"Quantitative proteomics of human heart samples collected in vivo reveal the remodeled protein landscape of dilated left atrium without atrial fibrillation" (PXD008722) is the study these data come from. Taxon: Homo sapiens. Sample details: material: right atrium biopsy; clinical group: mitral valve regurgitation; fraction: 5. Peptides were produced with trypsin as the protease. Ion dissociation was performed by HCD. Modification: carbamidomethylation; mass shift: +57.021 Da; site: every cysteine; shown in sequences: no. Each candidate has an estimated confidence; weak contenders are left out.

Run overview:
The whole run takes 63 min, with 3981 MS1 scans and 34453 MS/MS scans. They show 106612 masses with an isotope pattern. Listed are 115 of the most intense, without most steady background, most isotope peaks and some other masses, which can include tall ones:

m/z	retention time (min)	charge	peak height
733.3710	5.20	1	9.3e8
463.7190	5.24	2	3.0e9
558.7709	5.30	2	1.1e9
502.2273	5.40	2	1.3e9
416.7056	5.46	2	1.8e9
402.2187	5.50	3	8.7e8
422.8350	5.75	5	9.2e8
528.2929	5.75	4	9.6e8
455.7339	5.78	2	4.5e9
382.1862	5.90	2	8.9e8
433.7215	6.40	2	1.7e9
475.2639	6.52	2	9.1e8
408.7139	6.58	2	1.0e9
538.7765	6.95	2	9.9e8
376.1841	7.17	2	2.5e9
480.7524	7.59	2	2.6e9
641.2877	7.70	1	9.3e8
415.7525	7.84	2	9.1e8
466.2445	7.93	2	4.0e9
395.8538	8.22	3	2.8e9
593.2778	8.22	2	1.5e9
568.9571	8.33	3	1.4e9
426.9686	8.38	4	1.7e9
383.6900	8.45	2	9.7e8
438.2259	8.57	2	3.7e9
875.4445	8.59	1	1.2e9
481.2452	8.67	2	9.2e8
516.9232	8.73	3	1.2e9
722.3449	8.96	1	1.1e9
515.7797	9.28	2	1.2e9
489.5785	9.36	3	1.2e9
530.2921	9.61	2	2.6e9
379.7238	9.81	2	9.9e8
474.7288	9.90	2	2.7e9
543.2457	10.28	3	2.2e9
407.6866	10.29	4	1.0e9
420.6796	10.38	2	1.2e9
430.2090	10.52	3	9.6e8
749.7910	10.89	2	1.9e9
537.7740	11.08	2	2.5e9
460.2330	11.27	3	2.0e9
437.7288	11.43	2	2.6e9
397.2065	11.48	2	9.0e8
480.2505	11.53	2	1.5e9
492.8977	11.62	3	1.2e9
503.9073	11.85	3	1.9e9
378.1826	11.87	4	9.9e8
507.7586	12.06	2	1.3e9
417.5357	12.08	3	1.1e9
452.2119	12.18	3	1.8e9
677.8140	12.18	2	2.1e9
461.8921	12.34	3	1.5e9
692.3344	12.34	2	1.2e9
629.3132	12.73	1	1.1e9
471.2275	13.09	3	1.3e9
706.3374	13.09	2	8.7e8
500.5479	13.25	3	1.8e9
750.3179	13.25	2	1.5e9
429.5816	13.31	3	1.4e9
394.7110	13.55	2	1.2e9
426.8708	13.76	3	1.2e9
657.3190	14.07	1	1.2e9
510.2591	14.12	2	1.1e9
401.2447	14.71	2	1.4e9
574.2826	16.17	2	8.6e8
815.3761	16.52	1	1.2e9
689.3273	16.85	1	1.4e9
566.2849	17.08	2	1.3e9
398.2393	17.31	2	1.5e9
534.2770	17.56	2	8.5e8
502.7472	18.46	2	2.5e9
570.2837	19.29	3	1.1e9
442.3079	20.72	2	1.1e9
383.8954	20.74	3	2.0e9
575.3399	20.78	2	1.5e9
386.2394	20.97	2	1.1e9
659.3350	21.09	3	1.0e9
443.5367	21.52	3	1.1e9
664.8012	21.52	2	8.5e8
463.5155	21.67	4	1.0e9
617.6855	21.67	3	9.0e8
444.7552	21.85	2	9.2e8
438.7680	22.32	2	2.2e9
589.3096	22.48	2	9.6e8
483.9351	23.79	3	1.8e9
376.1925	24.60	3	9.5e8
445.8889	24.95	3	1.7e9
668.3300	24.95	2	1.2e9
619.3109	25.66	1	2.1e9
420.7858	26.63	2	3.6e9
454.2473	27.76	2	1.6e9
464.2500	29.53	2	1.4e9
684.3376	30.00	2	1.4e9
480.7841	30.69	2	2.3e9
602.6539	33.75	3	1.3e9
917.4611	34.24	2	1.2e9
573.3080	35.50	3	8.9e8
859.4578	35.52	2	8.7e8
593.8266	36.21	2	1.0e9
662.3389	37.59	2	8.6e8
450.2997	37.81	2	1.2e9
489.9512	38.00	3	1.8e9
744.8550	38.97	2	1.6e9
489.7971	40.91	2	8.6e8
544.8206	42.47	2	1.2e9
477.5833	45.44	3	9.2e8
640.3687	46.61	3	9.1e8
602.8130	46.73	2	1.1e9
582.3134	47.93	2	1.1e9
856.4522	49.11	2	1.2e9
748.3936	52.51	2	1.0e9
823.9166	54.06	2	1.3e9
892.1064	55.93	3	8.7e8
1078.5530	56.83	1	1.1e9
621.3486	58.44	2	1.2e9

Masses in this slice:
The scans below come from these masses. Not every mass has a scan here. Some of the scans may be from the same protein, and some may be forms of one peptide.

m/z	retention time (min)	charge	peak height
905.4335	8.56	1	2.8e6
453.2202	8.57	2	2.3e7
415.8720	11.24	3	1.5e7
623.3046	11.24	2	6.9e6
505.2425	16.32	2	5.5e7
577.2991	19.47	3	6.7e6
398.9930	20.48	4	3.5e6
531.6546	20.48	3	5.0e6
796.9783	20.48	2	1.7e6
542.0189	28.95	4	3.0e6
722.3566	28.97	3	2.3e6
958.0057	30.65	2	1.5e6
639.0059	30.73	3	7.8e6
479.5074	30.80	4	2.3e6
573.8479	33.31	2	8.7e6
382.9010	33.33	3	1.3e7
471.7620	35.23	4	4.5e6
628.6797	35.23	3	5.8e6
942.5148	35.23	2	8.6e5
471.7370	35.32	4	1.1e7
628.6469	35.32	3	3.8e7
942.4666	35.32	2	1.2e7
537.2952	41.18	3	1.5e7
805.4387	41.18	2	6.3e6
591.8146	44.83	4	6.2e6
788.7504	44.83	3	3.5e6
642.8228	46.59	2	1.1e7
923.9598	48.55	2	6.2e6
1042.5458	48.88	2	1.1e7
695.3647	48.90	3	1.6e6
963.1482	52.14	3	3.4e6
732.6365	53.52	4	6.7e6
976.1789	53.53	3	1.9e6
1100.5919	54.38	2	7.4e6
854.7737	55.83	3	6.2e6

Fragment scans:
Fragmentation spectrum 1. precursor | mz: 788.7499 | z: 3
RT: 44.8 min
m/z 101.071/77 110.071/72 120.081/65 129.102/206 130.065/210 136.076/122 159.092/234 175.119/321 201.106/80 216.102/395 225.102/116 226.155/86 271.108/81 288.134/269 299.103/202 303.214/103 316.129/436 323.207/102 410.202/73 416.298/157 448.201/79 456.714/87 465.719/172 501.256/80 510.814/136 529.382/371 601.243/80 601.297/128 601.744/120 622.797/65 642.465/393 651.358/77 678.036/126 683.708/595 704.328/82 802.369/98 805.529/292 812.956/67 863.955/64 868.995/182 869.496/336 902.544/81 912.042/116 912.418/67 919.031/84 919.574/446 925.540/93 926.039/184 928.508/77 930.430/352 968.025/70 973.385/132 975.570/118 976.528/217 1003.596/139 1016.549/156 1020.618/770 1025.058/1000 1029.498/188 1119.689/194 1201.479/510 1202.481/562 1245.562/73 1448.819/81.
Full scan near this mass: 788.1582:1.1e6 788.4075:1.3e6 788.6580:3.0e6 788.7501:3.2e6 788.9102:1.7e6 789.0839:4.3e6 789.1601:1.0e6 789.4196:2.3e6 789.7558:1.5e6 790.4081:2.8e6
Matched peaks: 175.119 y1, 303.214 y2, 416.298 y3, 529.382 y4, 642.465 y5, 805.529 y6, 919.574 y7, 1020.618 y8, 510.814 y8^2, 1119.689 y9, 1448.819 y13, 863.955 y15^2, 976.528 y17^2, 651.358 y17^3, 1025.058 y18^2, 683.708 y18^3, 316.129 b2, 1245.562 b11, 902.544 y7-NH3, 1003.596 y8-NH3, 968.025 y17-NH3^2, 1016.549 y18-NH3^2, 288.134 a2, 226.155 int(PK), 323.207 int(PPK), 601.297 int(PPKYD), 101.071 imm. Q, 136.076 imm. Y, 159.092 imm. W
Suggested sequence: WEPPKYDGGSQVTNYILLKR (99%)
Source protein: Titin (TTN, Q8WZ42)

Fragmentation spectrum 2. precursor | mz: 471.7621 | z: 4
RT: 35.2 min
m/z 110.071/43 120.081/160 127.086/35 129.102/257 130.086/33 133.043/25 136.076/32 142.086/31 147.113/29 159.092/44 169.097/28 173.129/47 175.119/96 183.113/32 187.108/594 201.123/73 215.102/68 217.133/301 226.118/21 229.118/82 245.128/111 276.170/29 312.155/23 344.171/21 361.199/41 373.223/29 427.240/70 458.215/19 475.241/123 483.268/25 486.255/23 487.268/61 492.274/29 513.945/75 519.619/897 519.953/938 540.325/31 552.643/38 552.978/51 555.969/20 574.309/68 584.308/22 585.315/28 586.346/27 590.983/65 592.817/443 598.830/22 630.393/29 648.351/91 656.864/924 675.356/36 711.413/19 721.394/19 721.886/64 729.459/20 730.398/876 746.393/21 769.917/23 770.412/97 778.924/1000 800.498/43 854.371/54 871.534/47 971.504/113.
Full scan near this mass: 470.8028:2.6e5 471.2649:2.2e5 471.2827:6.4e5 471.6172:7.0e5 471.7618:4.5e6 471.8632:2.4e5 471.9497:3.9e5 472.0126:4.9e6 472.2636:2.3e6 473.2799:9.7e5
Matched peaks: 175.119 y1, 361.199 y2, 475.241 y3, 574.309 y4, 675.356 y5, 746.393 y6, 971.504 y8, 486.255 y8^2, 592.817 y10^2, 656.864 y11^2, 730.398 y12^2, 487.268 y12^3, 778.924 y13^2, 519.619 y13^3, 552.643 y14^3, 590.983 y15^3, 229.118 b2, 344.171 y2-NH3, 458.215 y3-NH3, 584.308 y10-NH3^2, 648.351 y11-NH3^2, 721.394 y12-H2O^2, 721.886 y12-NH3^2, 769.917 y13-H2O^2, 770.412 y13-NH3^2, 201.123 a2, 187.108 int(DV-CO), 215.102 int(DV), 217.133 int(PF-CO), 226.118 int(PQ), 245.128 int(PF), 276.170 int(FK), 312.155 int(DVP), 373.223 int(PFK), 586.346 int(PFKGR), 120.081 imm. F, 159.092 imm. W, 519.953 y13^3 isotope, 552.978 y14^3 isotope
Suggested sequence: IDVPFKGRPQATVNWR (99%)
Source protein: Titin (TTN, Q8WZ42)

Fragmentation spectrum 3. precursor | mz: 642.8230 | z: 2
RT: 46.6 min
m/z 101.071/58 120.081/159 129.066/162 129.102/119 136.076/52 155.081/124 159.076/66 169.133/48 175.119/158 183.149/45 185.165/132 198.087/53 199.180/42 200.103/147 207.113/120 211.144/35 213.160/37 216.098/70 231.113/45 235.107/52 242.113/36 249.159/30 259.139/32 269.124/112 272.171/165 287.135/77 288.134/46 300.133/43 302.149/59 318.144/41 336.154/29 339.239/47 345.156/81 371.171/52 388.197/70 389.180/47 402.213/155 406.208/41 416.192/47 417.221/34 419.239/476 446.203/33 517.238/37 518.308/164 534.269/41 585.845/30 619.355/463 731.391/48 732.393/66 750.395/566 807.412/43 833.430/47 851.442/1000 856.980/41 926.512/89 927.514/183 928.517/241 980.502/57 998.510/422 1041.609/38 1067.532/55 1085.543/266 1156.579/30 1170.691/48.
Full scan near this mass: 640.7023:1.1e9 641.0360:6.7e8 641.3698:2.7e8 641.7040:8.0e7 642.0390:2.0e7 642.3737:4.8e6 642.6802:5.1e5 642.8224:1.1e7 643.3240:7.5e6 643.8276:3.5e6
Matched peaks: 175.119 y1, 419.239 y3, 518.308 y4, 619.355 y5, 750.395 y6, 851.442 y7, 998.510 y8, 1085.543 y9, 1156.579 y10, 129.066 b2, 200.103 b3, 287.135 b4, 402.213 y3-NH3, 833.430 y7-H2O, 417.221 y7-H2O^2, 980.502 y8-H2O, 1067.532 y9-H2O, 534.269 y9-H2O^2, 269.124 b4-H2O, 416.192 b5-H2O, 517.238 b6-H2O, 101.071 a2, 259.139 a4, 159.076 int(AS), 198.087 int(GAS-H2O), 207.113 int(SF-CO), 216.098 int(GAS), 235.107 int(SF), 318.144 int(SFT-H2O), 336.154 int(SFT), 120.081 imm. F
Suggested sequence: AGASFTMTVPFR (99%)
Source protein: Titin (TTN, Q8WZ42)

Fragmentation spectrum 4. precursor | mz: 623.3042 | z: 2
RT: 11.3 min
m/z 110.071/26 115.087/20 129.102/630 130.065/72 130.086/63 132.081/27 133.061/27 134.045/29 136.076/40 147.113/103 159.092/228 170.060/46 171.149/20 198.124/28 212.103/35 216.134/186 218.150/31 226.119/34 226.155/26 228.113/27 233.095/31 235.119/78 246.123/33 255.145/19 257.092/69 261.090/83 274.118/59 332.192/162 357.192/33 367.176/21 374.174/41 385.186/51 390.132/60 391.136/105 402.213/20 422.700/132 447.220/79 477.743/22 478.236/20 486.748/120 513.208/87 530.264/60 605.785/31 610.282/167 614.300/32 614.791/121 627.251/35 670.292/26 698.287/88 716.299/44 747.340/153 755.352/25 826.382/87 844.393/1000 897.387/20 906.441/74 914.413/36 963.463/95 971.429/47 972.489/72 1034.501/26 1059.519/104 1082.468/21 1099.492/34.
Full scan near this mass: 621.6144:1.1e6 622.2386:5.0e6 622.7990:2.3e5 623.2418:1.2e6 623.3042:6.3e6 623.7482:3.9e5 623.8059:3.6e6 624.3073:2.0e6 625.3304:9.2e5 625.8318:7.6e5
Matched peaks: 147.113 y1, 218.150 y2, 332.192 y4, 447.220 y5, 610.282 y6, 747.340 y7, 374.174 y7^2, 844.393 y8, 422.700 y8^2, 972.489 y9, 486.748 y9^2, 1059.519 y10, 530.264 y10^2, 274.118 b2, 402.213 b3, 914.413 b7, 971.429 b8, 1099.492 b10, 129.102 y1-H2O, 130.086 y1-NH3, 826.382 y8-H2O, 477.743 y9-H2O^2, 478.236 y9-NH3^2, 385.186 b3-NH3, 897.387 b7-NH3, 1082.468 b10-NH3, 246.123 a2, 614.300 p-H2O^2, 614.791 p-NH3^2, 198.124 int(SK-H2O), 216.134 int(SK), 226.155 int(KP), 235.119 int(PH), 513.208 int(PHYD), 627.251 int(PHYDGG), 110.071 imm. H, 136.076 imm. Y, 159.092 imm. W
Suggested sequence: WSKPHYDGGAK (99%)
Source protein: Titin (TTN, Q8WZ42)

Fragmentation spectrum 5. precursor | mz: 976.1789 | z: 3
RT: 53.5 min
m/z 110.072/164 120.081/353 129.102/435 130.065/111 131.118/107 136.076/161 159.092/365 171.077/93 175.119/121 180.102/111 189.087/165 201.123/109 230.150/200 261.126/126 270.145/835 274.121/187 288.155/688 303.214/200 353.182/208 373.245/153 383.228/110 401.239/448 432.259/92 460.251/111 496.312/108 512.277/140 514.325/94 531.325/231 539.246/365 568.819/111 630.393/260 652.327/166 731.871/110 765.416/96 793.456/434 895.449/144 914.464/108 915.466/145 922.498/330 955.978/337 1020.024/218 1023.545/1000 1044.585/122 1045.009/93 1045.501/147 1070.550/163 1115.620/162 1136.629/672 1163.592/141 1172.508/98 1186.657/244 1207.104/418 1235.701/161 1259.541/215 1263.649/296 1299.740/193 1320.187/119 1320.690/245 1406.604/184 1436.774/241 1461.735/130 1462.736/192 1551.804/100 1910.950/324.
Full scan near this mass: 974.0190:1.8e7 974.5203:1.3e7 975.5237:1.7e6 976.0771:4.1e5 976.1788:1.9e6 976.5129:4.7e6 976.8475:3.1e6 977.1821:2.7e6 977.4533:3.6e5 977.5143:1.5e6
Matched peaks: 303.214 y2, 432.259 y3, 531.325 y4, 630.393 y5, 793.456 y6, 922.498 y7, 1023.545 y8, 512.277 y8^2, 1136.629 y9, 568.819 y9^2, 1235.701 y10, 1436.774 y13, 1551.804 y14, 1910.950 y17, 955.978 y17^2, 1020.024 y18^2, 1070.550 y19^2, 1163.592 y20^2, 1207.104 y21^2, 1263.649 y22^2, 1320.187 y23^2, 189.087 b2, 288.155 b3, 401.239 b4, 514.325 b5, 129.102 y1-H2O, 171.077 b2-H2O, 270.145 b3-H2O, 383.228 b4-H2O, 496.312 b5-H2O, 373.245 a4, 201.123 int(LS), 230.150 int(TK), 274.121 int(SW), 120.081 imm. F, 136.076 imm. Y, 159.092 imm. W, 1320.690 y23^2 isotope
Suggested sequence: TSVILSWTKPDFDGGSVITEYVVERK (99%)
Source protein: Titin (TTN, Q8WZ42)

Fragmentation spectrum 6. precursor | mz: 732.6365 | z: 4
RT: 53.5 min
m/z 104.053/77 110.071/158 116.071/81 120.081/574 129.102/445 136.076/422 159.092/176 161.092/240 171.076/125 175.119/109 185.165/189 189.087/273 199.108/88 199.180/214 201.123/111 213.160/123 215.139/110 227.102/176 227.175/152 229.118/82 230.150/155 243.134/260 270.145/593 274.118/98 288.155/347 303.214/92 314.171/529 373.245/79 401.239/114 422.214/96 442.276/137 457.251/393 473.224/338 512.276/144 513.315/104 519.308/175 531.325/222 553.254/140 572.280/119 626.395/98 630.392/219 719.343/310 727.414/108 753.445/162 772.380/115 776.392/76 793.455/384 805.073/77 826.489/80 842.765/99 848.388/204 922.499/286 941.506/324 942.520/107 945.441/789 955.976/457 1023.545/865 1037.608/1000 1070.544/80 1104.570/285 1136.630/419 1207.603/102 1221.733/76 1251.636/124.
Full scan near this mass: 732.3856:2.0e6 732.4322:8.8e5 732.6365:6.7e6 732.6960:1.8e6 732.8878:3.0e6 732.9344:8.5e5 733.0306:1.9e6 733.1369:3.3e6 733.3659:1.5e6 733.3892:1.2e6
Matched peaks: 303.214 y2, 531.325 y4, 630.392 y5, 793.455 y6, 922.499 y7, 1023.545 y8, 512.276 y8^2, 1136.630 y9, 955.976 y17^2, 1070.544 y19^2, 805.073 y21^3, 842.765 y22^3, 189.087 b2, 288.155 b3, 401.239 b4, 129.102 y1-H2O, 513.315 y4-H2O, 171.076 b2-H2O, 270.145 b3-H2O, 161.092 a2, 373.245 a4, 185.165 int(VI-CO), 199.180 int(IL-CO), 201.123 int(LS), 213.160 int(VI), 215.139 int(IT), 227.175 int(IL), 229.118 int(VE), 230.150 int(TK), 274.118 int(SW), 120.081 imm. F, 136.076 imm. Y, 159.092 imm. W
Suggested sequence: TSVILSWTKPDFDGGSVITEYVVERK selected as M+1 (99%)
Source protein: Titin (TTN, Q8WZ42)

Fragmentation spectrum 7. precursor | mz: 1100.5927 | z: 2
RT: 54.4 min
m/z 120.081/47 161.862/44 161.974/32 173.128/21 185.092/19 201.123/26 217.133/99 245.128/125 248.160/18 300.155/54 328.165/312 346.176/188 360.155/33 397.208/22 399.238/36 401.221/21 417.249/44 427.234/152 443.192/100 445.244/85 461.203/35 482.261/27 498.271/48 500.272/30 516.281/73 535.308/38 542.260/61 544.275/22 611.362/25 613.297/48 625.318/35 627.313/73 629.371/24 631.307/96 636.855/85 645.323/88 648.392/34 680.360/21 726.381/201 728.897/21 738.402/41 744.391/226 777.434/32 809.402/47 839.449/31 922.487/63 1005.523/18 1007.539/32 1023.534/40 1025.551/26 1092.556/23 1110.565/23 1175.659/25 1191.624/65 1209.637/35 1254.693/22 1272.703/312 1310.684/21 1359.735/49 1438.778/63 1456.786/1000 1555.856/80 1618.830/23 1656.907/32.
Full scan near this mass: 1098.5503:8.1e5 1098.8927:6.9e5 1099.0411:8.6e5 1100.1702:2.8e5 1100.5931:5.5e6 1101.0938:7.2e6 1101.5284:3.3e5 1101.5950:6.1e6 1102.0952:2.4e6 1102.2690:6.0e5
Matched peaks: 248.160 y2, 535.308 y5, 648.392 y6, 777.434 y7, 1175.659 y11, 1272.703 y12, 636.855 y12^2, 1359.735 y13, 1456.786 y14, 728.897 y14^2, 1555.856 y15, 1656.907 y16, 300.155 b3, 397.208 b4, 544.275 b5, 645.323 b6, 744.391 b7, 1254.693 y12-H2O, 1438.778 y14-H2O, 627.313 b6-H2O, 726.381 b7-H2O, 516.281 a5, 173.128 int(TV-CO), 185.092 int(PS), 201.123 int(TV), 217.133 int(PF-CO), 245.128 int(PF), 328.165 int(PFT-H2O), 346.176 int(PFT), 360.155 int(DPF), 445.244 int(PFTV), 461.203 int(DPFT), 625.318 int(PPTSLE), 120.081 imm. F
Suggested sequence: ALDPFTVPSPPTSLEITSVTK (99%)
Source protein: Titin (TTN, Q8WZ42)

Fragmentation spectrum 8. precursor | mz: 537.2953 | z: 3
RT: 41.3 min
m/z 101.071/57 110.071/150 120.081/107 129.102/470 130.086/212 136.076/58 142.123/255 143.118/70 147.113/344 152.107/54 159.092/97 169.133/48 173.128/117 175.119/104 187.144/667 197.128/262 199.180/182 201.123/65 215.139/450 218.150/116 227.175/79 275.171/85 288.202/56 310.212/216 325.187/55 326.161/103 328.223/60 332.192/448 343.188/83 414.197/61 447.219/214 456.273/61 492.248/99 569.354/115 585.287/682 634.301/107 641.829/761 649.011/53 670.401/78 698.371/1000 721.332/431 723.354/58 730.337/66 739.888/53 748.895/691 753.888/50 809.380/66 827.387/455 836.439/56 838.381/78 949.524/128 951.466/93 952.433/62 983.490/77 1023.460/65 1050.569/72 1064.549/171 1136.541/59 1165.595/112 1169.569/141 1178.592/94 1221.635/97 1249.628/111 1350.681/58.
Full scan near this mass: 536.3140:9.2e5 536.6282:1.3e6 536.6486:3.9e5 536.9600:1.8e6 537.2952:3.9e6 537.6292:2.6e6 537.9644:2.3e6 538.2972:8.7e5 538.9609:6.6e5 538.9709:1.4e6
Matched peaks: 147.113 y1, 218.150 y2, 275.171 y3, 332.192 y4, 447.219 y5, 730.337 y8, 827.387 y9, 414.197 y9^2, 983.490 y10, 492.248 y10^2, 1169.569 y11, 585.287 y11^2, 641.829 y12^2, 698.371 y13^2, 748.895 y14^2, 215.139 b2, 328.223 b3, 129.102 y1-H2O, 130.086 y1-NH3, 201.123 y2-NH3, 809.380 y9-H2O, 739.888 y14-H2O^2, 197.128 b2-H2O, 310.212 b3-H2O, 187.144 a2, 199.180 int(LL-CO), 227.175 int(LL), 343.188 int(WR), 456.273 int(LWR), 569.354 int(LLWR), 159.092 imm. W
Suggested sequence: ITLLWRPPADDGGAK (99%)
Source protein: Titin (TTN, Q8WZ42)

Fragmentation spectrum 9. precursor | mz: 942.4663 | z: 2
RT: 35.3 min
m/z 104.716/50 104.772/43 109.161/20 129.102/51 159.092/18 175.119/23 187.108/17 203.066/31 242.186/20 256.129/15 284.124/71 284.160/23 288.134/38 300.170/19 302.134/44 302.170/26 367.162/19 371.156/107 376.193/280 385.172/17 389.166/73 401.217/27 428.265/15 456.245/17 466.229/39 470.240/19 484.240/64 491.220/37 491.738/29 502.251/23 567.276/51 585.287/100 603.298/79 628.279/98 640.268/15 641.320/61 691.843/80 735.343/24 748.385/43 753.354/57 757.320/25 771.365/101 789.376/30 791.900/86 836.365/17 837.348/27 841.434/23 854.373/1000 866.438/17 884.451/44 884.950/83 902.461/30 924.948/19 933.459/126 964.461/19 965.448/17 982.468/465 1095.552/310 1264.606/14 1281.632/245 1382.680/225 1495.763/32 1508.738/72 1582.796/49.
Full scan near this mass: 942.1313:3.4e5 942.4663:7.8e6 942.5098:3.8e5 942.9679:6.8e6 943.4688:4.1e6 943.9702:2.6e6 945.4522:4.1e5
Matched peaks: 175.119 y1, 376.193 y4, 491.220 y5, 628.279 y6, 757.320 y7, 854.373 y8, 982.468 y9, 491.738 y9^2, 1095.552 y10, 1281.632 y11, 641.320 y11^2, 1382.680 y12, 691.843 y12^2, 1495.763 y13, 748.385 y13^2, 1582.796 y14, 791.900 y14^2, 841.434 y15^2, 884.950 y16^2, 203.066 b2, 302.134 b3, 389.166 b4, 502.251 b5, 603.298 b6, 789.376 b7, 902.461 b8, 1508.738 b13, 836.365 y8-H2O, 837.348 y8-NH3, 964.461 y9-H2O, 965.448 y9-NH3, 1264.606 y11-NH3, 284.124 b3-H2O, 371.156 b4-H2O, 484.240 b5-H2O, 585.287 b6-H2O, 771.365 b7-H2O, 884.451 b8-H2O, 933.459 p-H2O^2, 187.108 int(SV), 242.186 int(LK), 284.160 int(SLT-H2O), 288.134 int(TW), 300.170 int(WL), 302.170 int(SLT), 401.217 int(LTW), 428.265 int(WLK), 159.092 imm. W
Suggested sequence: DSVSLTWLKPEHDGGSR (99%)
Source protein: Titin (TTN, Q8WZ42)

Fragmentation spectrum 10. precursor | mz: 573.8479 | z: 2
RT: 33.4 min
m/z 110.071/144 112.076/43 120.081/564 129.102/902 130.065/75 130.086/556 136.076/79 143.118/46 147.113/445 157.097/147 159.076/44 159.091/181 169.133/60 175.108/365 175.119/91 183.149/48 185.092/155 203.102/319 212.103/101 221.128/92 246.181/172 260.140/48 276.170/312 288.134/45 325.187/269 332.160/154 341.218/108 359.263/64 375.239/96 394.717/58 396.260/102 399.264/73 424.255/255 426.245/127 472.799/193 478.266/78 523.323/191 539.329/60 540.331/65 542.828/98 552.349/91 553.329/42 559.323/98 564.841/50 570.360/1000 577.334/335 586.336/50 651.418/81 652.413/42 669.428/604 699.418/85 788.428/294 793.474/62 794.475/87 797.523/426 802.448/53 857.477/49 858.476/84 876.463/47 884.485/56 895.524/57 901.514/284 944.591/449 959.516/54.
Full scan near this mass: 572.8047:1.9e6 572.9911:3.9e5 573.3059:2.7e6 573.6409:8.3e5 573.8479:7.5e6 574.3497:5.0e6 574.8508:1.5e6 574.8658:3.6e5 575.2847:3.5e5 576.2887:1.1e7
Matched peaks: 147.113 y1, 246.181 y2, 359.263 y3, 570.360 y5, 669.428 y6, 797.523 y7, 399.264 y7^2, 944.591 y8, 472.799 y8^2, 523.323 y9^2, 203.102 b2, 478.266 b4, 577.334 b5, 788.428 b7, 394.717 b7^2, 901.514 b8, 129.102 y1-H2O, 130.086 y1-NH3, 553.329 y5-NH3, 185.092 b2-H2O, 332.160 b3-H2O, 559.323 b5-H2O, 884.485 b8-NH3, 175.108 a2, 564.841 p-H2O^2, 212.103 int(PN), 276.170 int(FK), 325.187 int(PNL), 375.239 int(FKV), 424.255 int(VPNL), 120.081 imm. F
Suggested sequence: TTFKVPNLVK (99%)
Source protein: Titin (TTN, Q8WZ42)

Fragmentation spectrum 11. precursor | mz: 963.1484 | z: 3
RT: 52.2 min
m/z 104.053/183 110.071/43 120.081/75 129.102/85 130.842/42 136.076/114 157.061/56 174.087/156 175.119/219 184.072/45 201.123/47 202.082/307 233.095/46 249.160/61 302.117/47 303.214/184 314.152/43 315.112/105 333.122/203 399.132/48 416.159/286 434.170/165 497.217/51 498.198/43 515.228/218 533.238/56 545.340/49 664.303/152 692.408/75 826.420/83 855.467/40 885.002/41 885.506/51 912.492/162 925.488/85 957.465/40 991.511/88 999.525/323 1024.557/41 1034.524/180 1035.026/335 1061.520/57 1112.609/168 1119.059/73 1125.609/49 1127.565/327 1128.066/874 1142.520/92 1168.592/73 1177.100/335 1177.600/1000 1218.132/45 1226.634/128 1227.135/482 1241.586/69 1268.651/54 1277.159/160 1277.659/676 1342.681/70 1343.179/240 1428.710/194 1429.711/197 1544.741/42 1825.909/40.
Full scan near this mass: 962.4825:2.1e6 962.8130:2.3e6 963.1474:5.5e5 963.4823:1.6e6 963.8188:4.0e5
Matched peaks: 175.119 y1, 303.214 y2, 545.340 y4, 692.408 y5, 855.467 y6, 912.492 y7, 999.525 y8, 1112.609 y9, 1428.710 y13, 1034.524 y19^2, 1127.565 y20^2, 1177.100 y21^2, 1226.634 y22^2, 1277.159 y23^2, 202.082 b2, 333.122 b3, 434.170 b4, 533.238 b5, 1061.520 b9, 1342.681 b12, 1119.059 y20-NH3^2, 1168.592 y21-NH3^2, 1268.651 y23-NH3^2, 184.072 b2-H2O, 315.112 b3-H2O, 416.159 b4-H2O, 515.228 b5-H2O, 174.087 a2, 201.123 int(TV), 233.095 int(MT), 104.053 imm. M, 120.081 imm. F, 136.076 imm. Y, 1035.026 y19^2 isotope, 1128.066 y20^2 isotope, 1177.600 y21^2 isotope, 1227.135 y22^2 isotope, 1277.659 y23^2 isotope, 1429.711 y13 isotope
Suggested sequence: NSMTVVWSRPIADGGSDISGYFLEKR selected as M+2 (99%)
Source protein: Titin (TTN, Q8WZ42)

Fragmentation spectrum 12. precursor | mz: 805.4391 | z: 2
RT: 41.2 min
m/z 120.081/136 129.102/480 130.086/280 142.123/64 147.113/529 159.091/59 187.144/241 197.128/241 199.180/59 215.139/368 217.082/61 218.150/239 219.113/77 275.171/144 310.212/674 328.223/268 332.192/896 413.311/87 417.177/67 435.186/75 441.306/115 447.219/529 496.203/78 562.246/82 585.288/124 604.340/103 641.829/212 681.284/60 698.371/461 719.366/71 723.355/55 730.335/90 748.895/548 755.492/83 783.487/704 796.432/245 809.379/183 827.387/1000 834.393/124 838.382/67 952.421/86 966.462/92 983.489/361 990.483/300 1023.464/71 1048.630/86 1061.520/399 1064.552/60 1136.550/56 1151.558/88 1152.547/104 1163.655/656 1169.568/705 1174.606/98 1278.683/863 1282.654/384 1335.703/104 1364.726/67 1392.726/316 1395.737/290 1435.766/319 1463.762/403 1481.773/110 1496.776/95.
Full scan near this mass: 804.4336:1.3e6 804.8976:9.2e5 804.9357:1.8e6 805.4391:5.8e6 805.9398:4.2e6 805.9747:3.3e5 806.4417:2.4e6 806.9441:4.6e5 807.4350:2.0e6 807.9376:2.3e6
The same neutral mass as scan 8, in a different charge state and at about the same time. The peaks in common include scan 8's y8, y9, y10, y11, y11^2, y12^2, y13^2 and y14^2.
Matched peaks: 147.113 y1, 218.150 y2, 275.171 y3, 332.192 y4, 447.219 y5, 562.246 y6, 730.335 y8, 827.387 y9, 983.489 y10, 1169.568 y11, 585.288 y11^2, 1282.654 y12, 641.829 y12^2, 1395.737 y13, 698.371 y13^2, 1496.776 y14, 748.895 y14^2, 215.139 b2, 328.223 b3, 441.306 b4, 783.487 b6, 1048.630 b9, 1163.655 b10, 1278.683 b11, 1335.703 b12, 1392.726 b13, 1463.762 b14, 129.102 y1-H2O, 130.086 y1-NH3, 809.379 y9-H2O, 966.462 y10-NH3, 1151.558 y11-H2O, 1152.547 y11-NH3, 197.128 b2-H2O, 310.212 b3-H2O, 187.144 a2, 413.311 a4, 755.492 a6, 1364.726 a13, 1435.766 a14, 796.432 p-H2O^2, 496.203 int(PPADD), 159.091 imm. W
Suggested sequence: ITLLWRPPADDGGAK (99%)
Source protein: Titin (TTN, Q8WZ42)
Probably co-isolated: FASEIAGVDDLGTTGR [z=2] - 219.113 b2, 435.186 b4, 604.340 y6, 719.366 y7, 834.393 y8, 990.483 y10, 1061.520 y11, 1174.606 y12

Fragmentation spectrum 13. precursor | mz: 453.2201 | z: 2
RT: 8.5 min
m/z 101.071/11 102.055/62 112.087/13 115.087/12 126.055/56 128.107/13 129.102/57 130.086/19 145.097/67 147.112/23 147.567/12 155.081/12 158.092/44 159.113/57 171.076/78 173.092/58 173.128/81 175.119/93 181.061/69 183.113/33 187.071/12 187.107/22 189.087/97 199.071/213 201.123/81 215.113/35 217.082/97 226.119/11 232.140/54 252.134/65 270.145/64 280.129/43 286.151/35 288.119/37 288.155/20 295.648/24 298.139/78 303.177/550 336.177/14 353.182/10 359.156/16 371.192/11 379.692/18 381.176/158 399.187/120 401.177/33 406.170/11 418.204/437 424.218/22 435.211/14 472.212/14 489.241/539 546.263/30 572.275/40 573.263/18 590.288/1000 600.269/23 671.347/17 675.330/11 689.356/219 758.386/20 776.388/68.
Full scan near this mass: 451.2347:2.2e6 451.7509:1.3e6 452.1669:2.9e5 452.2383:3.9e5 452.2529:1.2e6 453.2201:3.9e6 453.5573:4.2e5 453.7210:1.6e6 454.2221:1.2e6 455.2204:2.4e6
Matched peaks: 175.119 y1, 232.140 y2, 303.177 y3, 418.204 y4, 489.241 y5, 590.288 y6, 295.648 y6^2, 689.356 y7, 776.388 y8, 217.082 b2, 158.092 y1-NH3, 215.113 y2-NH3, 286.151 y3-NH3, 401.177 y4-NH3, 472.212 y5-NH3, 572.275 y6-H2O, 573.263 y6-NH3, 671.347 y7-H2O, 336.177 y7-H2O^2, 379.692 y8-H2O^2, 199.071 b2-H2O, 298.139 b3-H2O, 399.187 b4-H2O, 102.055 a1, 189.087 a2, 288.155 a3, 145.097 int(TA-CO), 155.081 int(TA-H2O), 159.113 int(SV-CO), 173.092 int(TA), 173.128 int(VT-CO), 183.113 int(VT-H2O), 187.071 int(AD), 187.107 int(SV), 201.123 int(VT), 288.119 int(TAD), 359.156 int(TADA), 112.087 imm. R-NH3
Suggested sequence: ESVTADAGR (99%)
Source protein: Titin (TTN, Q8WZ42)

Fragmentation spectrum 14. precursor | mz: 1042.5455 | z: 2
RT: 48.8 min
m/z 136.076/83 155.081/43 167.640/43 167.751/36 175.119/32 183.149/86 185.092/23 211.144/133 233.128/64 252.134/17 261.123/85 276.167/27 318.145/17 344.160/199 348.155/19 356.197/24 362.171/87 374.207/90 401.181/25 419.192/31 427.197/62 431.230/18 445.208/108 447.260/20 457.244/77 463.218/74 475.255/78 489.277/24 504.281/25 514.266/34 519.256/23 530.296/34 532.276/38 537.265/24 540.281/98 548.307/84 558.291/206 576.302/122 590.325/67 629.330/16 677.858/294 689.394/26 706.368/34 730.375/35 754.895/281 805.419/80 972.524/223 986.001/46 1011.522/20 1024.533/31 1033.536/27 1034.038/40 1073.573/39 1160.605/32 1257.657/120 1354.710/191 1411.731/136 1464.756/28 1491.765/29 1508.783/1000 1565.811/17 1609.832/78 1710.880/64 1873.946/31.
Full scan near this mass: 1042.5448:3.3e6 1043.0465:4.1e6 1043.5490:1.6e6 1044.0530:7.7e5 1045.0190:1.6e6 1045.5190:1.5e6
Matched peaks: 175.119 y1, 276.167 y2, 489.277 y4, 590.325 y5, 689.394 y6, 972.524 y8, 1073.573 y9, 1160.605 y10, 1257.657 y11, 629.330 y11^2, 1354.710 y12, 677.858 y12^2, 1411.731 y13, 706.368 y13^2, 1508.783 y14, 754.895 y14^2, 1609.832 y15, 805.419 y15^2, 1710.880 y16, 1873.946 y17, 986.001 y18^2, 211.144 b2, 374.207 b3, 475.255 b4, 576.302 b5, 730.375 b7, 1011.522 b10, 1491.765 y14-NH3, 356.197 b3-H2O, 457.244 b4-H2O, 558.291 b5-H2O, 183.149 a2, 447.260 a4, 548.307 a5, 1033.536 p-H2O^2, 1034.038 p-NH3^2, 155.081 int(PG), 185.092 int(PS), 233.128 int(PY-CO), 252.134 int(PGP), 261.123 int(PY), 344.160 int(PYT-H2O), 362.171 int(PYT), 463.218 int(PYTT), 537.265 int(PGPPST), 136.076 imm. Y
Suggested sequence: LPYTTPGPPSTPWVTNVTR (99%)
Source protein: Titin (TTN, Q8WZ42)

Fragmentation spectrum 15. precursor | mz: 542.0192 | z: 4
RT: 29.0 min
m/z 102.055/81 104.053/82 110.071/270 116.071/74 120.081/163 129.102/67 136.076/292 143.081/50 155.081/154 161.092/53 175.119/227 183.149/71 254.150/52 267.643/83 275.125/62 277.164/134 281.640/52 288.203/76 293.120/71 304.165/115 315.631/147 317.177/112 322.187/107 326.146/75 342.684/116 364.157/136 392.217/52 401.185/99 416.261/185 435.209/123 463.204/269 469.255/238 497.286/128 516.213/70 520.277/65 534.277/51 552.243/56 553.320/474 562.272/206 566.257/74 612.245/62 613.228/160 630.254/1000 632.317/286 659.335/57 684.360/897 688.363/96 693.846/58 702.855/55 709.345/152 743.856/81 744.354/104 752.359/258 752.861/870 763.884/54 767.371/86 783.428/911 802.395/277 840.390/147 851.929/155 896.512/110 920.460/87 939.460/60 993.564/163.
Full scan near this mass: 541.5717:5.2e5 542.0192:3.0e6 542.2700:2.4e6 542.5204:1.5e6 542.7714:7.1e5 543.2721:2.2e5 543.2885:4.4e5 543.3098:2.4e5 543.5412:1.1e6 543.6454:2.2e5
Matched peaks: 175.119 y1, 322.187 y2, 469.255 y3, 632.317 y4, 709.345 y11^2, 752.861 y12^2, 802.395 y13^2, 851.929 y14^2, 920.460 y15^2, 326.146 b3, 463.204 b4, 562.272 b5, 281.640 b5^2, 659.335 b12^2, 702.855 b13^2, 767.371 b14^2, 743.856 y12-H2O^2, 744.354 y12-NH3^2, 693.846 b13-H2O^2, 840.390 b15-NH3^2, 161.092 a2, 435.209 a4, 534.277 a5, 102.055 imm. E, 110.071 imm. H, 120.081 imm. F, 136.076 imm. Y
Suggested sequence: STHHVVSGLRENSEYFFR (99%)
Source protein: Titin (TTN, Q8WZ42)

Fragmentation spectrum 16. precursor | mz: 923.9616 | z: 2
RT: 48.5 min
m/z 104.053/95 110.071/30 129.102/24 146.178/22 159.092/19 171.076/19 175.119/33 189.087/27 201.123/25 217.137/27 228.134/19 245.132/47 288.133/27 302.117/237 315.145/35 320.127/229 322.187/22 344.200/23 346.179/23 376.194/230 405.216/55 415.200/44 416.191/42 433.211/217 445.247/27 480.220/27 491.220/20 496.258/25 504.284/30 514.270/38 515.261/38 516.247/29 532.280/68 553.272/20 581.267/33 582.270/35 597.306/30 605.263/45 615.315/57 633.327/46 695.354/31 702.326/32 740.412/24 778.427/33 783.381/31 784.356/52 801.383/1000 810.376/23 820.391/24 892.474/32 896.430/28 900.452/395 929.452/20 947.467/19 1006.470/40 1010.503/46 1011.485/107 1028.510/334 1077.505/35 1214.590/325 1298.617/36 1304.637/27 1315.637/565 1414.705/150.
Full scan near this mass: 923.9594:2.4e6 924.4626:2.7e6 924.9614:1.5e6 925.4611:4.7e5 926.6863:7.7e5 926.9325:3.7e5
Matched peaks: 175.119 y1, 376.194 y4, 491.220 y5, 605.263 y6, 801.383 y8, 900.452 y9, 1028.510 y10, 1214.590 y11, 1315.637 y12, 1414.705 y13, 189.087 b2, 320.127 b3, 433.211 b4, 532.280 b5, 633.327 b6, 947.467 b8, 783.381 y8-H2O, 784.356 y8-NH3, 1010.503 y10-H2O, 1011.485 y10-NH3, 1298.617 y12-NH3, 171.076 b2-H2O, 302.117 b3-H2O, 415.200 b4-H2O, 514.270 b5-H2O, 615.315 b6-H2O, 929.452 b8-H2O, 405.216 a4, 504.284 a5, 201.123 int(VT), 217.137 int(ML-CO), 228.134 int(QV), 245.132 int(ML), 288.133 int(TW), 315.145 int(WQ), 344.200 int(MLV), 346.179 int(TML), 416.191 int(TWQ), 445.247 int(TMLV), 515.261 int(VTWQ), 104.053 imm. M, 159.092 imm. W
Suggested sequence: STMLVTWQVPVNDGGSR (99%)
Source protein: Titin (TTN, Q8WZ42)

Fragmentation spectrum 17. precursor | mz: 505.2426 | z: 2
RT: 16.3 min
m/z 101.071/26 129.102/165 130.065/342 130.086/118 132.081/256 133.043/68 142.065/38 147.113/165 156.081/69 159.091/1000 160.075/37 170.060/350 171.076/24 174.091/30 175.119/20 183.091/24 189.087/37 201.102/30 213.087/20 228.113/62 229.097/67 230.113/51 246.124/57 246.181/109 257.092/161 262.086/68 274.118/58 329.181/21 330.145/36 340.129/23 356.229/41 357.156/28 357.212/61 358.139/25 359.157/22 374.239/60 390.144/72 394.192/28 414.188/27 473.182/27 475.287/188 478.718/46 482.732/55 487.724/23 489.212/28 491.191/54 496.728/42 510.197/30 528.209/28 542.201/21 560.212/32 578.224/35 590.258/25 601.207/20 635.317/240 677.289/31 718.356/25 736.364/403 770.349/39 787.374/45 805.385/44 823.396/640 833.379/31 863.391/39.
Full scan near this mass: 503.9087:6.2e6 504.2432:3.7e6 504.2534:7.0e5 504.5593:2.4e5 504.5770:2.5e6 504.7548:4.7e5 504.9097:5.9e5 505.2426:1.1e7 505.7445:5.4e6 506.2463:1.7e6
Matched peaks: 147.113 y1, 246.181 y2, 374.239 y3, 475.287 y4, 635.317 y5, 736.364 y6, 823.396 y7, 274.118 b2, 129.102 y1-H2O, 130.086 y1-NH3, 356.229 y3-H2O, 357.212 y3-NH3, 718.356 y6-H2O, 805.385 y7-H2O, 357.156 b3-H2O, 246.124 a2, 496.728 p-NH3^2, 171.076 int(ST-H2O), 189.087 int(ST), 230.113 int(TQ), 262.086 int(TC), 329.181 int(TQV), 390.144 int(CTQ), 489.212 int(CTQV), 491.191 int(TCTQ), 101.071 imm. Q, 133.043 imm. C(cam), 159.091 imm. W
Suggested sequence: WSTCTQVK (99%)
Source protein: Titin (TTN, Q8WZ42)

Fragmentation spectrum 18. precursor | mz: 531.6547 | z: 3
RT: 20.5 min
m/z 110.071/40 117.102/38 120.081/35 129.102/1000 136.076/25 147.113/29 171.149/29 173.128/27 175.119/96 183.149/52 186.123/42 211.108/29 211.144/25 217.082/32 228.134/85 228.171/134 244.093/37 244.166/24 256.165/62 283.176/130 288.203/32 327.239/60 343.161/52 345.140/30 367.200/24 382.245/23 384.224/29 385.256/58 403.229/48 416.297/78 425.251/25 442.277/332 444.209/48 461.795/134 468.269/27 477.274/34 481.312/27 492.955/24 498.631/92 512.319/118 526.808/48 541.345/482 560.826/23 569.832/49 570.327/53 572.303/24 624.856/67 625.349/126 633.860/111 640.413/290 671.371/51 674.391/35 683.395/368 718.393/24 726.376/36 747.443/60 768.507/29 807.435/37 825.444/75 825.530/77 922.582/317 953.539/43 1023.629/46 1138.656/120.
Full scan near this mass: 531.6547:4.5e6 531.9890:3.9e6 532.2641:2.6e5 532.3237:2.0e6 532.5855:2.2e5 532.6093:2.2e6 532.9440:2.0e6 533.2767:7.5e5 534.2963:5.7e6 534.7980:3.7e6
Matched peaks: 175.119 y1, 288.203 y2, 385.256 y3, 442.277 y4, 541.345 y5, 640.413 y6, 768.507 y7, 825.530 y8, 922.582 y9, 461.795 y9^2, 1023.629 y10, 512.319 y10^2, 1138.656 y11, 569.832 y11^2, 633.860 y12^2, 683.395 y13^2, 747.443 y14^2, 498.631 y14^3, 228.171 b2, 327.239 b3, 570.327 b5, 671.371 b6, 825.444 b8, 953.539 b9, 477.274 b9^2, 526.808 b10^2, 425.251 y4-NH3, 560.826 y11-H2O^2, 624.856 y12-H2O^2, 625.349 y12-NH3^2, 674.391 y13-H2O^2, 211.144 b2-NH3, 807.435 b8-H2O, 468.269 b9-H2O^2, 186.123 int(GK), 217.082 int(DT), 228.134 int(VQ), 244.093 int(QD), 256.165 int(VVG), 283.176 int(PGK), 343.161 int(VQD), 345.140 int(QDT), 382.245 int(PGKV), 384.224 int(TPGK), 444.209 int(VQDT), 481.312 int(PGKVV)
Suggested sequence: VKVQDTPGKVVGPIR (99%)
Source protein: Titin (TTN, Q8WZ42)

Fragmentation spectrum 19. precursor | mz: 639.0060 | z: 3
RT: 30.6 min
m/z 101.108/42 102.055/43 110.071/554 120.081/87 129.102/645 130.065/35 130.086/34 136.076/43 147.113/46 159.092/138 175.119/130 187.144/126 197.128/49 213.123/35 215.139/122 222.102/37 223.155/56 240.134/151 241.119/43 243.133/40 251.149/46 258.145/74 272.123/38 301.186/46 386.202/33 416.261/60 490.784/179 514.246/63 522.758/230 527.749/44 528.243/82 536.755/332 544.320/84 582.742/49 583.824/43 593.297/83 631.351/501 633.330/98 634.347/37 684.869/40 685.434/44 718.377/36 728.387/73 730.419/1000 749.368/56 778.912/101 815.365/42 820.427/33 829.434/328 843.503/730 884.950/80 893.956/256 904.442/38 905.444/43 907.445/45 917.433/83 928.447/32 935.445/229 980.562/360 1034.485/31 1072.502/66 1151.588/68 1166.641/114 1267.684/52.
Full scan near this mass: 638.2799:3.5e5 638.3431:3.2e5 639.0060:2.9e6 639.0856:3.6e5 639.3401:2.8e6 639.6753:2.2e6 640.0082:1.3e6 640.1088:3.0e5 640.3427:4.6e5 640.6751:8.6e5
Matched peaks: 175.119 y1, 416.261 y4, 544.320 y5, 631.351 y6, 730.419 y7, 843.503 y8, 980.562 y9, 490.784 y9^2, 1166.641 y10, 583.824 y10^2, 1267.684 y11, 634.347 y11^2, 684.869 y12^2, 728.387 y13^2, 778.912 y14^2, 829.434 y15^2, 893.956 y16^2, 258.145 b2, 749.368 b7, 935.445 b8, 1072.502 b9, 536.755 b9^2, 593.297 b10^2, 820.427 y15-H2O^2, 884.950 y16-H2O^2, 240.134 b2-H2O, 241.119 b2-NH3, 917.433 b8-H2O, 527.749 b9-H2O^2, 528.243 b9-NH3^2, 101.108 a1, 907.445 a8, 633.330 p-NH3^3, 223.155 int(HI-CO), 251.149 int(HI), 386.202 int(VSQA), 102.055 imm. E, 110.071 imm. H, 159.092 imm. W
Suggested sequence: KETTSTTWHIVSQAVAR (99%)
Source protein: Titin (TTN, Q8WZ42)

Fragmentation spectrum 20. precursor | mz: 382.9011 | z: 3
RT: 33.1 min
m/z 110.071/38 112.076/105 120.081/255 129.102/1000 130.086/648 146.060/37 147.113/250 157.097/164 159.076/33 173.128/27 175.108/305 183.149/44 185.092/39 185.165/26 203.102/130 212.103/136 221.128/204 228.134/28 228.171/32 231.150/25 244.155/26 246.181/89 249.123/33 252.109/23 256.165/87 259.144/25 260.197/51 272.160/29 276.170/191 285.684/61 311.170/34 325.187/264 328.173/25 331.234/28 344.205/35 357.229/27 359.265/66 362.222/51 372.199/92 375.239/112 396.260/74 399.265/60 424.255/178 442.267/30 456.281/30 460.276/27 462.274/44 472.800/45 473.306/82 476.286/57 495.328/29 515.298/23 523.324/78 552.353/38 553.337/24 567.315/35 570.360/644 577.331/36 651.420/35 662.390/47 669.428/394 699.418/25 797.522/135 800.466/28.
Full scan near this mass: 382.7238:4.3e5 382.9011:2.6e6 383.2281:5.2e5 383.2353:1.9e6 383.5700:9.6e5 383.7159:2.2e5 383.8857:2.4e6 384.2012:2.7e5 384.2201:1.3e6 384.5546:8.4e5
The same neutral mass as scan 10, at another charge and at about the same time. Shared peaks include that scan's y2, y3, y5, y6, y7, y7^2, y8^2 and y9^2.
Matched peaks: 147.113 y1, 246.181 y2, 359.265 y3, 473.306 y4, 570.360 y5, 285.684 y5^2, 669.428 y6, 797.522 y7, 399.265 y7^2, 472.800 y8^2, 523.324 y9^2, 203.102 b2, 577.331 b5, 129.102 y1-H2O, 130.086 y1-NH3, 228.171 y2-H2O, 456.281 y4-NH3, 553.337 y5-NH3, 185.092 b2-H2O, 175.108 a2, 212.103 int(PN), 221.128 int(TF-CO), 228.134 int(NL), 249.123 int(TF), 276.170 int(FK), 311.170 int(VPN), 325.187 int(PNL), 375.239 int(FKV), 424.255 int(VPNL), 476.286 int(TFKV), 120.081 imm. F
Suggested sequence: TTFKVPNLVK (99%)
Source protein: Titin (TTN, Q8WZ42)

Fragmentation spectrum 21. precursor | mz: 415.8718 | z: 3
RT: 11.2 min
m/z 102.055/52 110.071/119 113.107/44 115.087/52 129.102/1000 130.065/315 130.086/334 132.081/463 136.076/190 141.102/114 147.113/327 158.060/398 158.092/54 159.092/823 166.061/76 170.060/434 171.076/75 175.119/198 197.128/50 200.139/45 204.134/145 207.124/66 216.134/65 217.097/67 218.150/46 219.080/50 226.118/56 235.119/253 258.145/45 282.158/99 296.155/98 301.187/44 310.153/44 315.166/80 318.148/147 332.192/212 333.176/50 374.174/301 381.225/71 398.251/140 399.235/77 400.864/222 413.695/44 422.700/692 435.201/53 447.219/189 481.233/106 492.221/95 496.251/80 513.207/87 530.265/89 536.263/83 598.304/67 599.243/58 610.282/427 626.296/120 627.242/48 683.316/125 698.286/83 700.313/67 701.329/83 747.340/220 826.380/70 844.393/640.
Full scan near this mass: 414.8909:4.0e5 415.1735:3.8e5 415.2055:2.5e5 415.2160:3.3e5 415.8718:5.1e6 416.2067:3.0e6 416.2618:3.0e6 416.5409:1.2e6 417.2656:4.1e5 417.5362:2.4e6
The same neutral mass as scan 4, at another charge and at about the same time. Recurring here: that scan's y4, y5, y6, y7, y7^2, y8, y8^2 and y10^2.
Matched peaks: 147.113 y1, 218.150 y2, 332.192 y4, 447.219 y5, 610.282 y6, 747.340 y7, 374.174 y7^2, 844.393 y8, 422.700 y8^2, 530.265 y10^2, 129.102 y1-H2O, 130.086 y1-NH3, 200.139 y2-H2O, 258.145 y3-NH3, 315.166 y4-NH3, 826.380 y8-H2O, 413.695 y8-H2O^2, 310.153 b5-NH3^2, 207.124 int(PH-CO), 216.134 int(SK), 235.119 int(PH), 513.207 int(PHYD), 110.071 imm. H, 136.076 imm. Y, 159.092 imm. W
Suggested sequence: WSKPHYDGGAK (99%)
Source protein: Titin (TTN, Q8WZ42)

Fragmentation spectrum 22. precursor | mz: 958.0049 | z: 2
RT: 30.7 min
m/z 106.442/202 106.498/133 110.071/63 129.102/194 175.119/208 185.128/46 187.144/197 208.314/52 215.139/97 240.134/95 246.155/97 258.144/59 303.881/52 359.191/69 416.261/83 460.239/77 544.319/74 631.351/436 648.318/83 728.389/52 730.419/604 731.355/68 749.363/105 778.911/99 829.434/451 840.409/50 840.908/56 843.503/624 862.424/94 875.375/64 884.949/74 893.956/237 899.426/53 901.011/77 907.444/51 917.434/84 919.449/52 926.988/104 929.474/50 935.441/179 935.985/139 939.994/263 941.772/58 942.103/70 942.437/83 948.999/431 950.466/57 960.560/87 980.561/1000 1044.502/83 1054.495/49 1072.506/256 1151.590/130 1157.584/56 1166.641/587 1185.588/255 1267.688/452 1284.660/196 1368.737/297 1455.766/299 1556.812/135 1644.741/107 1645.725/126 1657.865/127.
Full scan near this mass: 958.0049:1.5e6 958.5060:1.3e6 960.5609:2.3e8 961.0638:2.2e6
Same neutral mass as scan 19, in a different charge state and at about the same time. The peaks in common include scan 19's y8, y9, y10, y11, y13^2, y14^2, y15^2 and y16^2.
Matched peaks: 175.119 y1, 246.155 y2, 416.261 y4, 544.319 y5, 631.351 y6, 730.419 y7, 843.503 y8, 980.561 y9, 1166.641 y10, 1267.688 y11, 1368.737 y12, 1455.766 y13, 728.389 y13^2, 1556.812 y14, 778.911 y14^2, 1657.865 y15, 829.434 y15^2, 893.956 y16^2, 258.144 b2, 359.191 b3, 460.239 b4, 648.318 b6, 749.363 b7, 935.441 b8, 1072.506 b9, 1185.588 b10, 1284.660 b11, 884.949 y16-H2O^2, 240.134 b2-H2O, 731.355 b7-H2O, 917.434 b8-H2O, 1054.495 b9-H2O, 1044.502 a9, 948.999 p-H2O^2, 110.071 imm. H
Suggested sequence: KETTSTTWHIVSQAVAR (99%)
Source protein: Titin (TTN, Q8WZ42)

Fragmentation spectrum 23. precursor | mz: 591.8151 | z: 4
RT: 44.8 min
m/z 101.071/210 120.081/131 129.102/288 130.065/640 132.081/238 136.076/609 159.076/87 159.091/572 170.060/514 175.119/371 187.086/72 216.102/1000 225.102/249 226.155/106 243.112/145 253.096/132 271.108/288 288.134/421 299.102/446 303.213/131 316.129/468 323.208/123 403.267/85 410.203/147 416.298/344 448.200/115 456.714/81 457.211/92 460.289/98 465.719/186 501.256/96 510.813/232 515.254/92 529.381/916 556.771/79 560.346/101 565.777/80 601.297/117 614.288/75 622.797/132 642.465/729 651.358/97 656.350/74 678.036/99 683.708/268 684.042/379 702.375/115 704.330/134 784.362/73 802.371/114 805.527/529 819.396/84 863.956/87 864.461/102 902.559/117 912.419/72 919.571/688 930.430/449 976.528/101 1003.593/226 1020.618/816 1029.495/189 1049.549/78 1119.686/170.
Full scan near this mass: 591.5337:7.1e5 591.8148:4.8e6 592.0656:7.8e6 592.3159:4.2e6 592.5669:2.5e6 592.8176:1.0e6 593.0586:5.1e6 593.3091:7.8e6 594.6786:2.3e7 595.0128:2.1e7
Same neutral mass as scan 1, in a different charge state and at about the same time. Shared peaks include that scan's y7, y8, y8^2, y9, y15^2, y17^2, y17^3 and y18^3.
Matched peaks: 175.119 y1, 303.213 y2, 416.298 y3, 529.381 y4, 642.465 y5, 805.527 y6, 403.267 y6^2, 919.571 y7, 460.289 y7^2, 1020.618 y8, 510.813 y8^2, 1119.686 y9, 560.346 y9^2, 863.956 y15^2, 976.528 y17^2, 651.358 y17^3, 683.708 y18^3, 316.129 b2, 1003.593 y8-NH3, 784.362 b6-NH3, 288.134 a2, 226.155 int(PK), 323.208 int(PPK), 601.297 int(PPKYD), 101.071 imm. Q, 136.076 imm. Y, 159.091 imm. W, 684.042 y18^3 isotope, 864.461 y15^2 isotope
Suggested sequence: WEPPKYDGGSQVTNYILLKR (99%)
Source protein: Titin (TTN, Q8WZ42)

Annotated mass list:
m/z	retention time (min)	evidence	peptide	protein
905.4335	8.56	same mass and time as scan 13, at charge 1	ESVTADAGR	TTN
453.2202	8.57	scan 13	ESVTADAGR	TTN
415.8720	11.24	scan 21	WSKPHYDGGAK	TTN
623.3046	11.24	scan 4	WSKPHYDGGAK	TTN
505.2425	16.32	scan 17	WSTCTQVK	TTN
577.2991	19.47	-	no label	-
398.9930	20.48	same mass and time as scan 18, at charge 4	VKVQDTPGKVVGPIR	TTN
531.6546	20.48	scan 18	VKVQDTPGKVVGPIR	TTN
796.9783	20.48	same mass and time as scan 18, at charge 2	VKVQDTPGKVVGPIR	TTN
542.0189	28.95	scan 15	STHHVVSGLRENSEYFFR	TTN
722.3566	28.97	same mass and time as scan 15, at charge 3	STHHVVSGLRENSEYFFR	TTN
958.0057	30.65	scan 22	KETTSTTWHIVSQAVAR	TTN
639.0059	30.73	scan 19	KETTSTTWHIVSQAVAR	TTN
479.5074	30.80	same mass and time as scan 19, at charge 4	KETTSTTWHIVSQAVAR	TTN
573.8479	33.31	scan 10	TTFKVPNLVK	TTN
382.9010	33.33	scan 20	TTFKVPNLVK	TTN
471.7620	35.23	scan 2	IDVPFKGRPQATVNWR	TTN
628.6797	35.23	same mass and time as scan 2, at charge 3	IDVPFKGRPQATVNWR	TTN
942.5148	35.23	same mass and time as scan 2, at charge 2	IDVPFKGRPQATVNWR	TTN
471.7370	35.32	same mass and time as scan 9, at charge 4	DSVSLTWLKPEHDGGSR	TTN
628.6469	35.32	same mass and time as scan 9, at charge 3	DSVSLTWLKPEHDGGSR	TTN
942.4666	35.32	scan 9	DSVSLTWLKPEHDGGSR	TTN
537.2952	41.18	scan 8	ITLLWRPPADDGGAK	TTN
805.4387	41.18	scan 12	ITLLWRPPADDGGAK	TTN
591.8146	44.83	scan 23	WEPPKYDGGSQVTNYILLKR	TTN
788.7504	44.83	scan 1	WEPPKYDGGSQVTNYILLKR	TTN
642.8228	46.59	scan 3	AGASFTMTVPFR	TTN
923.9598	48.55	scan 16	STMLVTWQVPVNDGGSR	TTN
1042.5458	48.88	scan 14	LPYTTPGPPSTPWVTNVTR	TTN
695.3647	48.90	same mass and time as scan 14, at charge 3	LPYTTPGPPSTPWVTNVTR	TTN
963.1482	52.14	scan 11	NSMTVVWSRPIADGGSDISGYFLEKR selected as M+2	TTN
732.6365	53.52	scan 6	TSVILSWTKPDFDGGSVITEYVVERK selected as M+1	TTN
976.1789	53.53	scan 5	TSVILSWTKPDFDGGSVITEYVVERK	TTN
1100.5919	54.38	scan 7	ALDPFTVPSPPTSLEITSVTK	TTN
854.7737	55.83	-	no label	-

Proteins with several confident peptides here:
- Scans 1, 2, 3, 4, 5, 6, 7, 8, 9, 10, 11, 12, 13, 14, 15, 16, 17, 18, 19, 20, 21, 22 and 23: 17 peptides of Titin (TTN, Q8WZ42). These scans cover residues 26269-26276, 26341-26356, 26454-26470, 26528-26544, 26632-26642, 26903-26923, 27127-27138, 27316-27332, 27356-27373, 27465-27473, 27518-27537, 27592-27610, 27910-27924, 28007-28032, 28404-28429, 28641-28650 and 28973-28987 of its 34350 residues.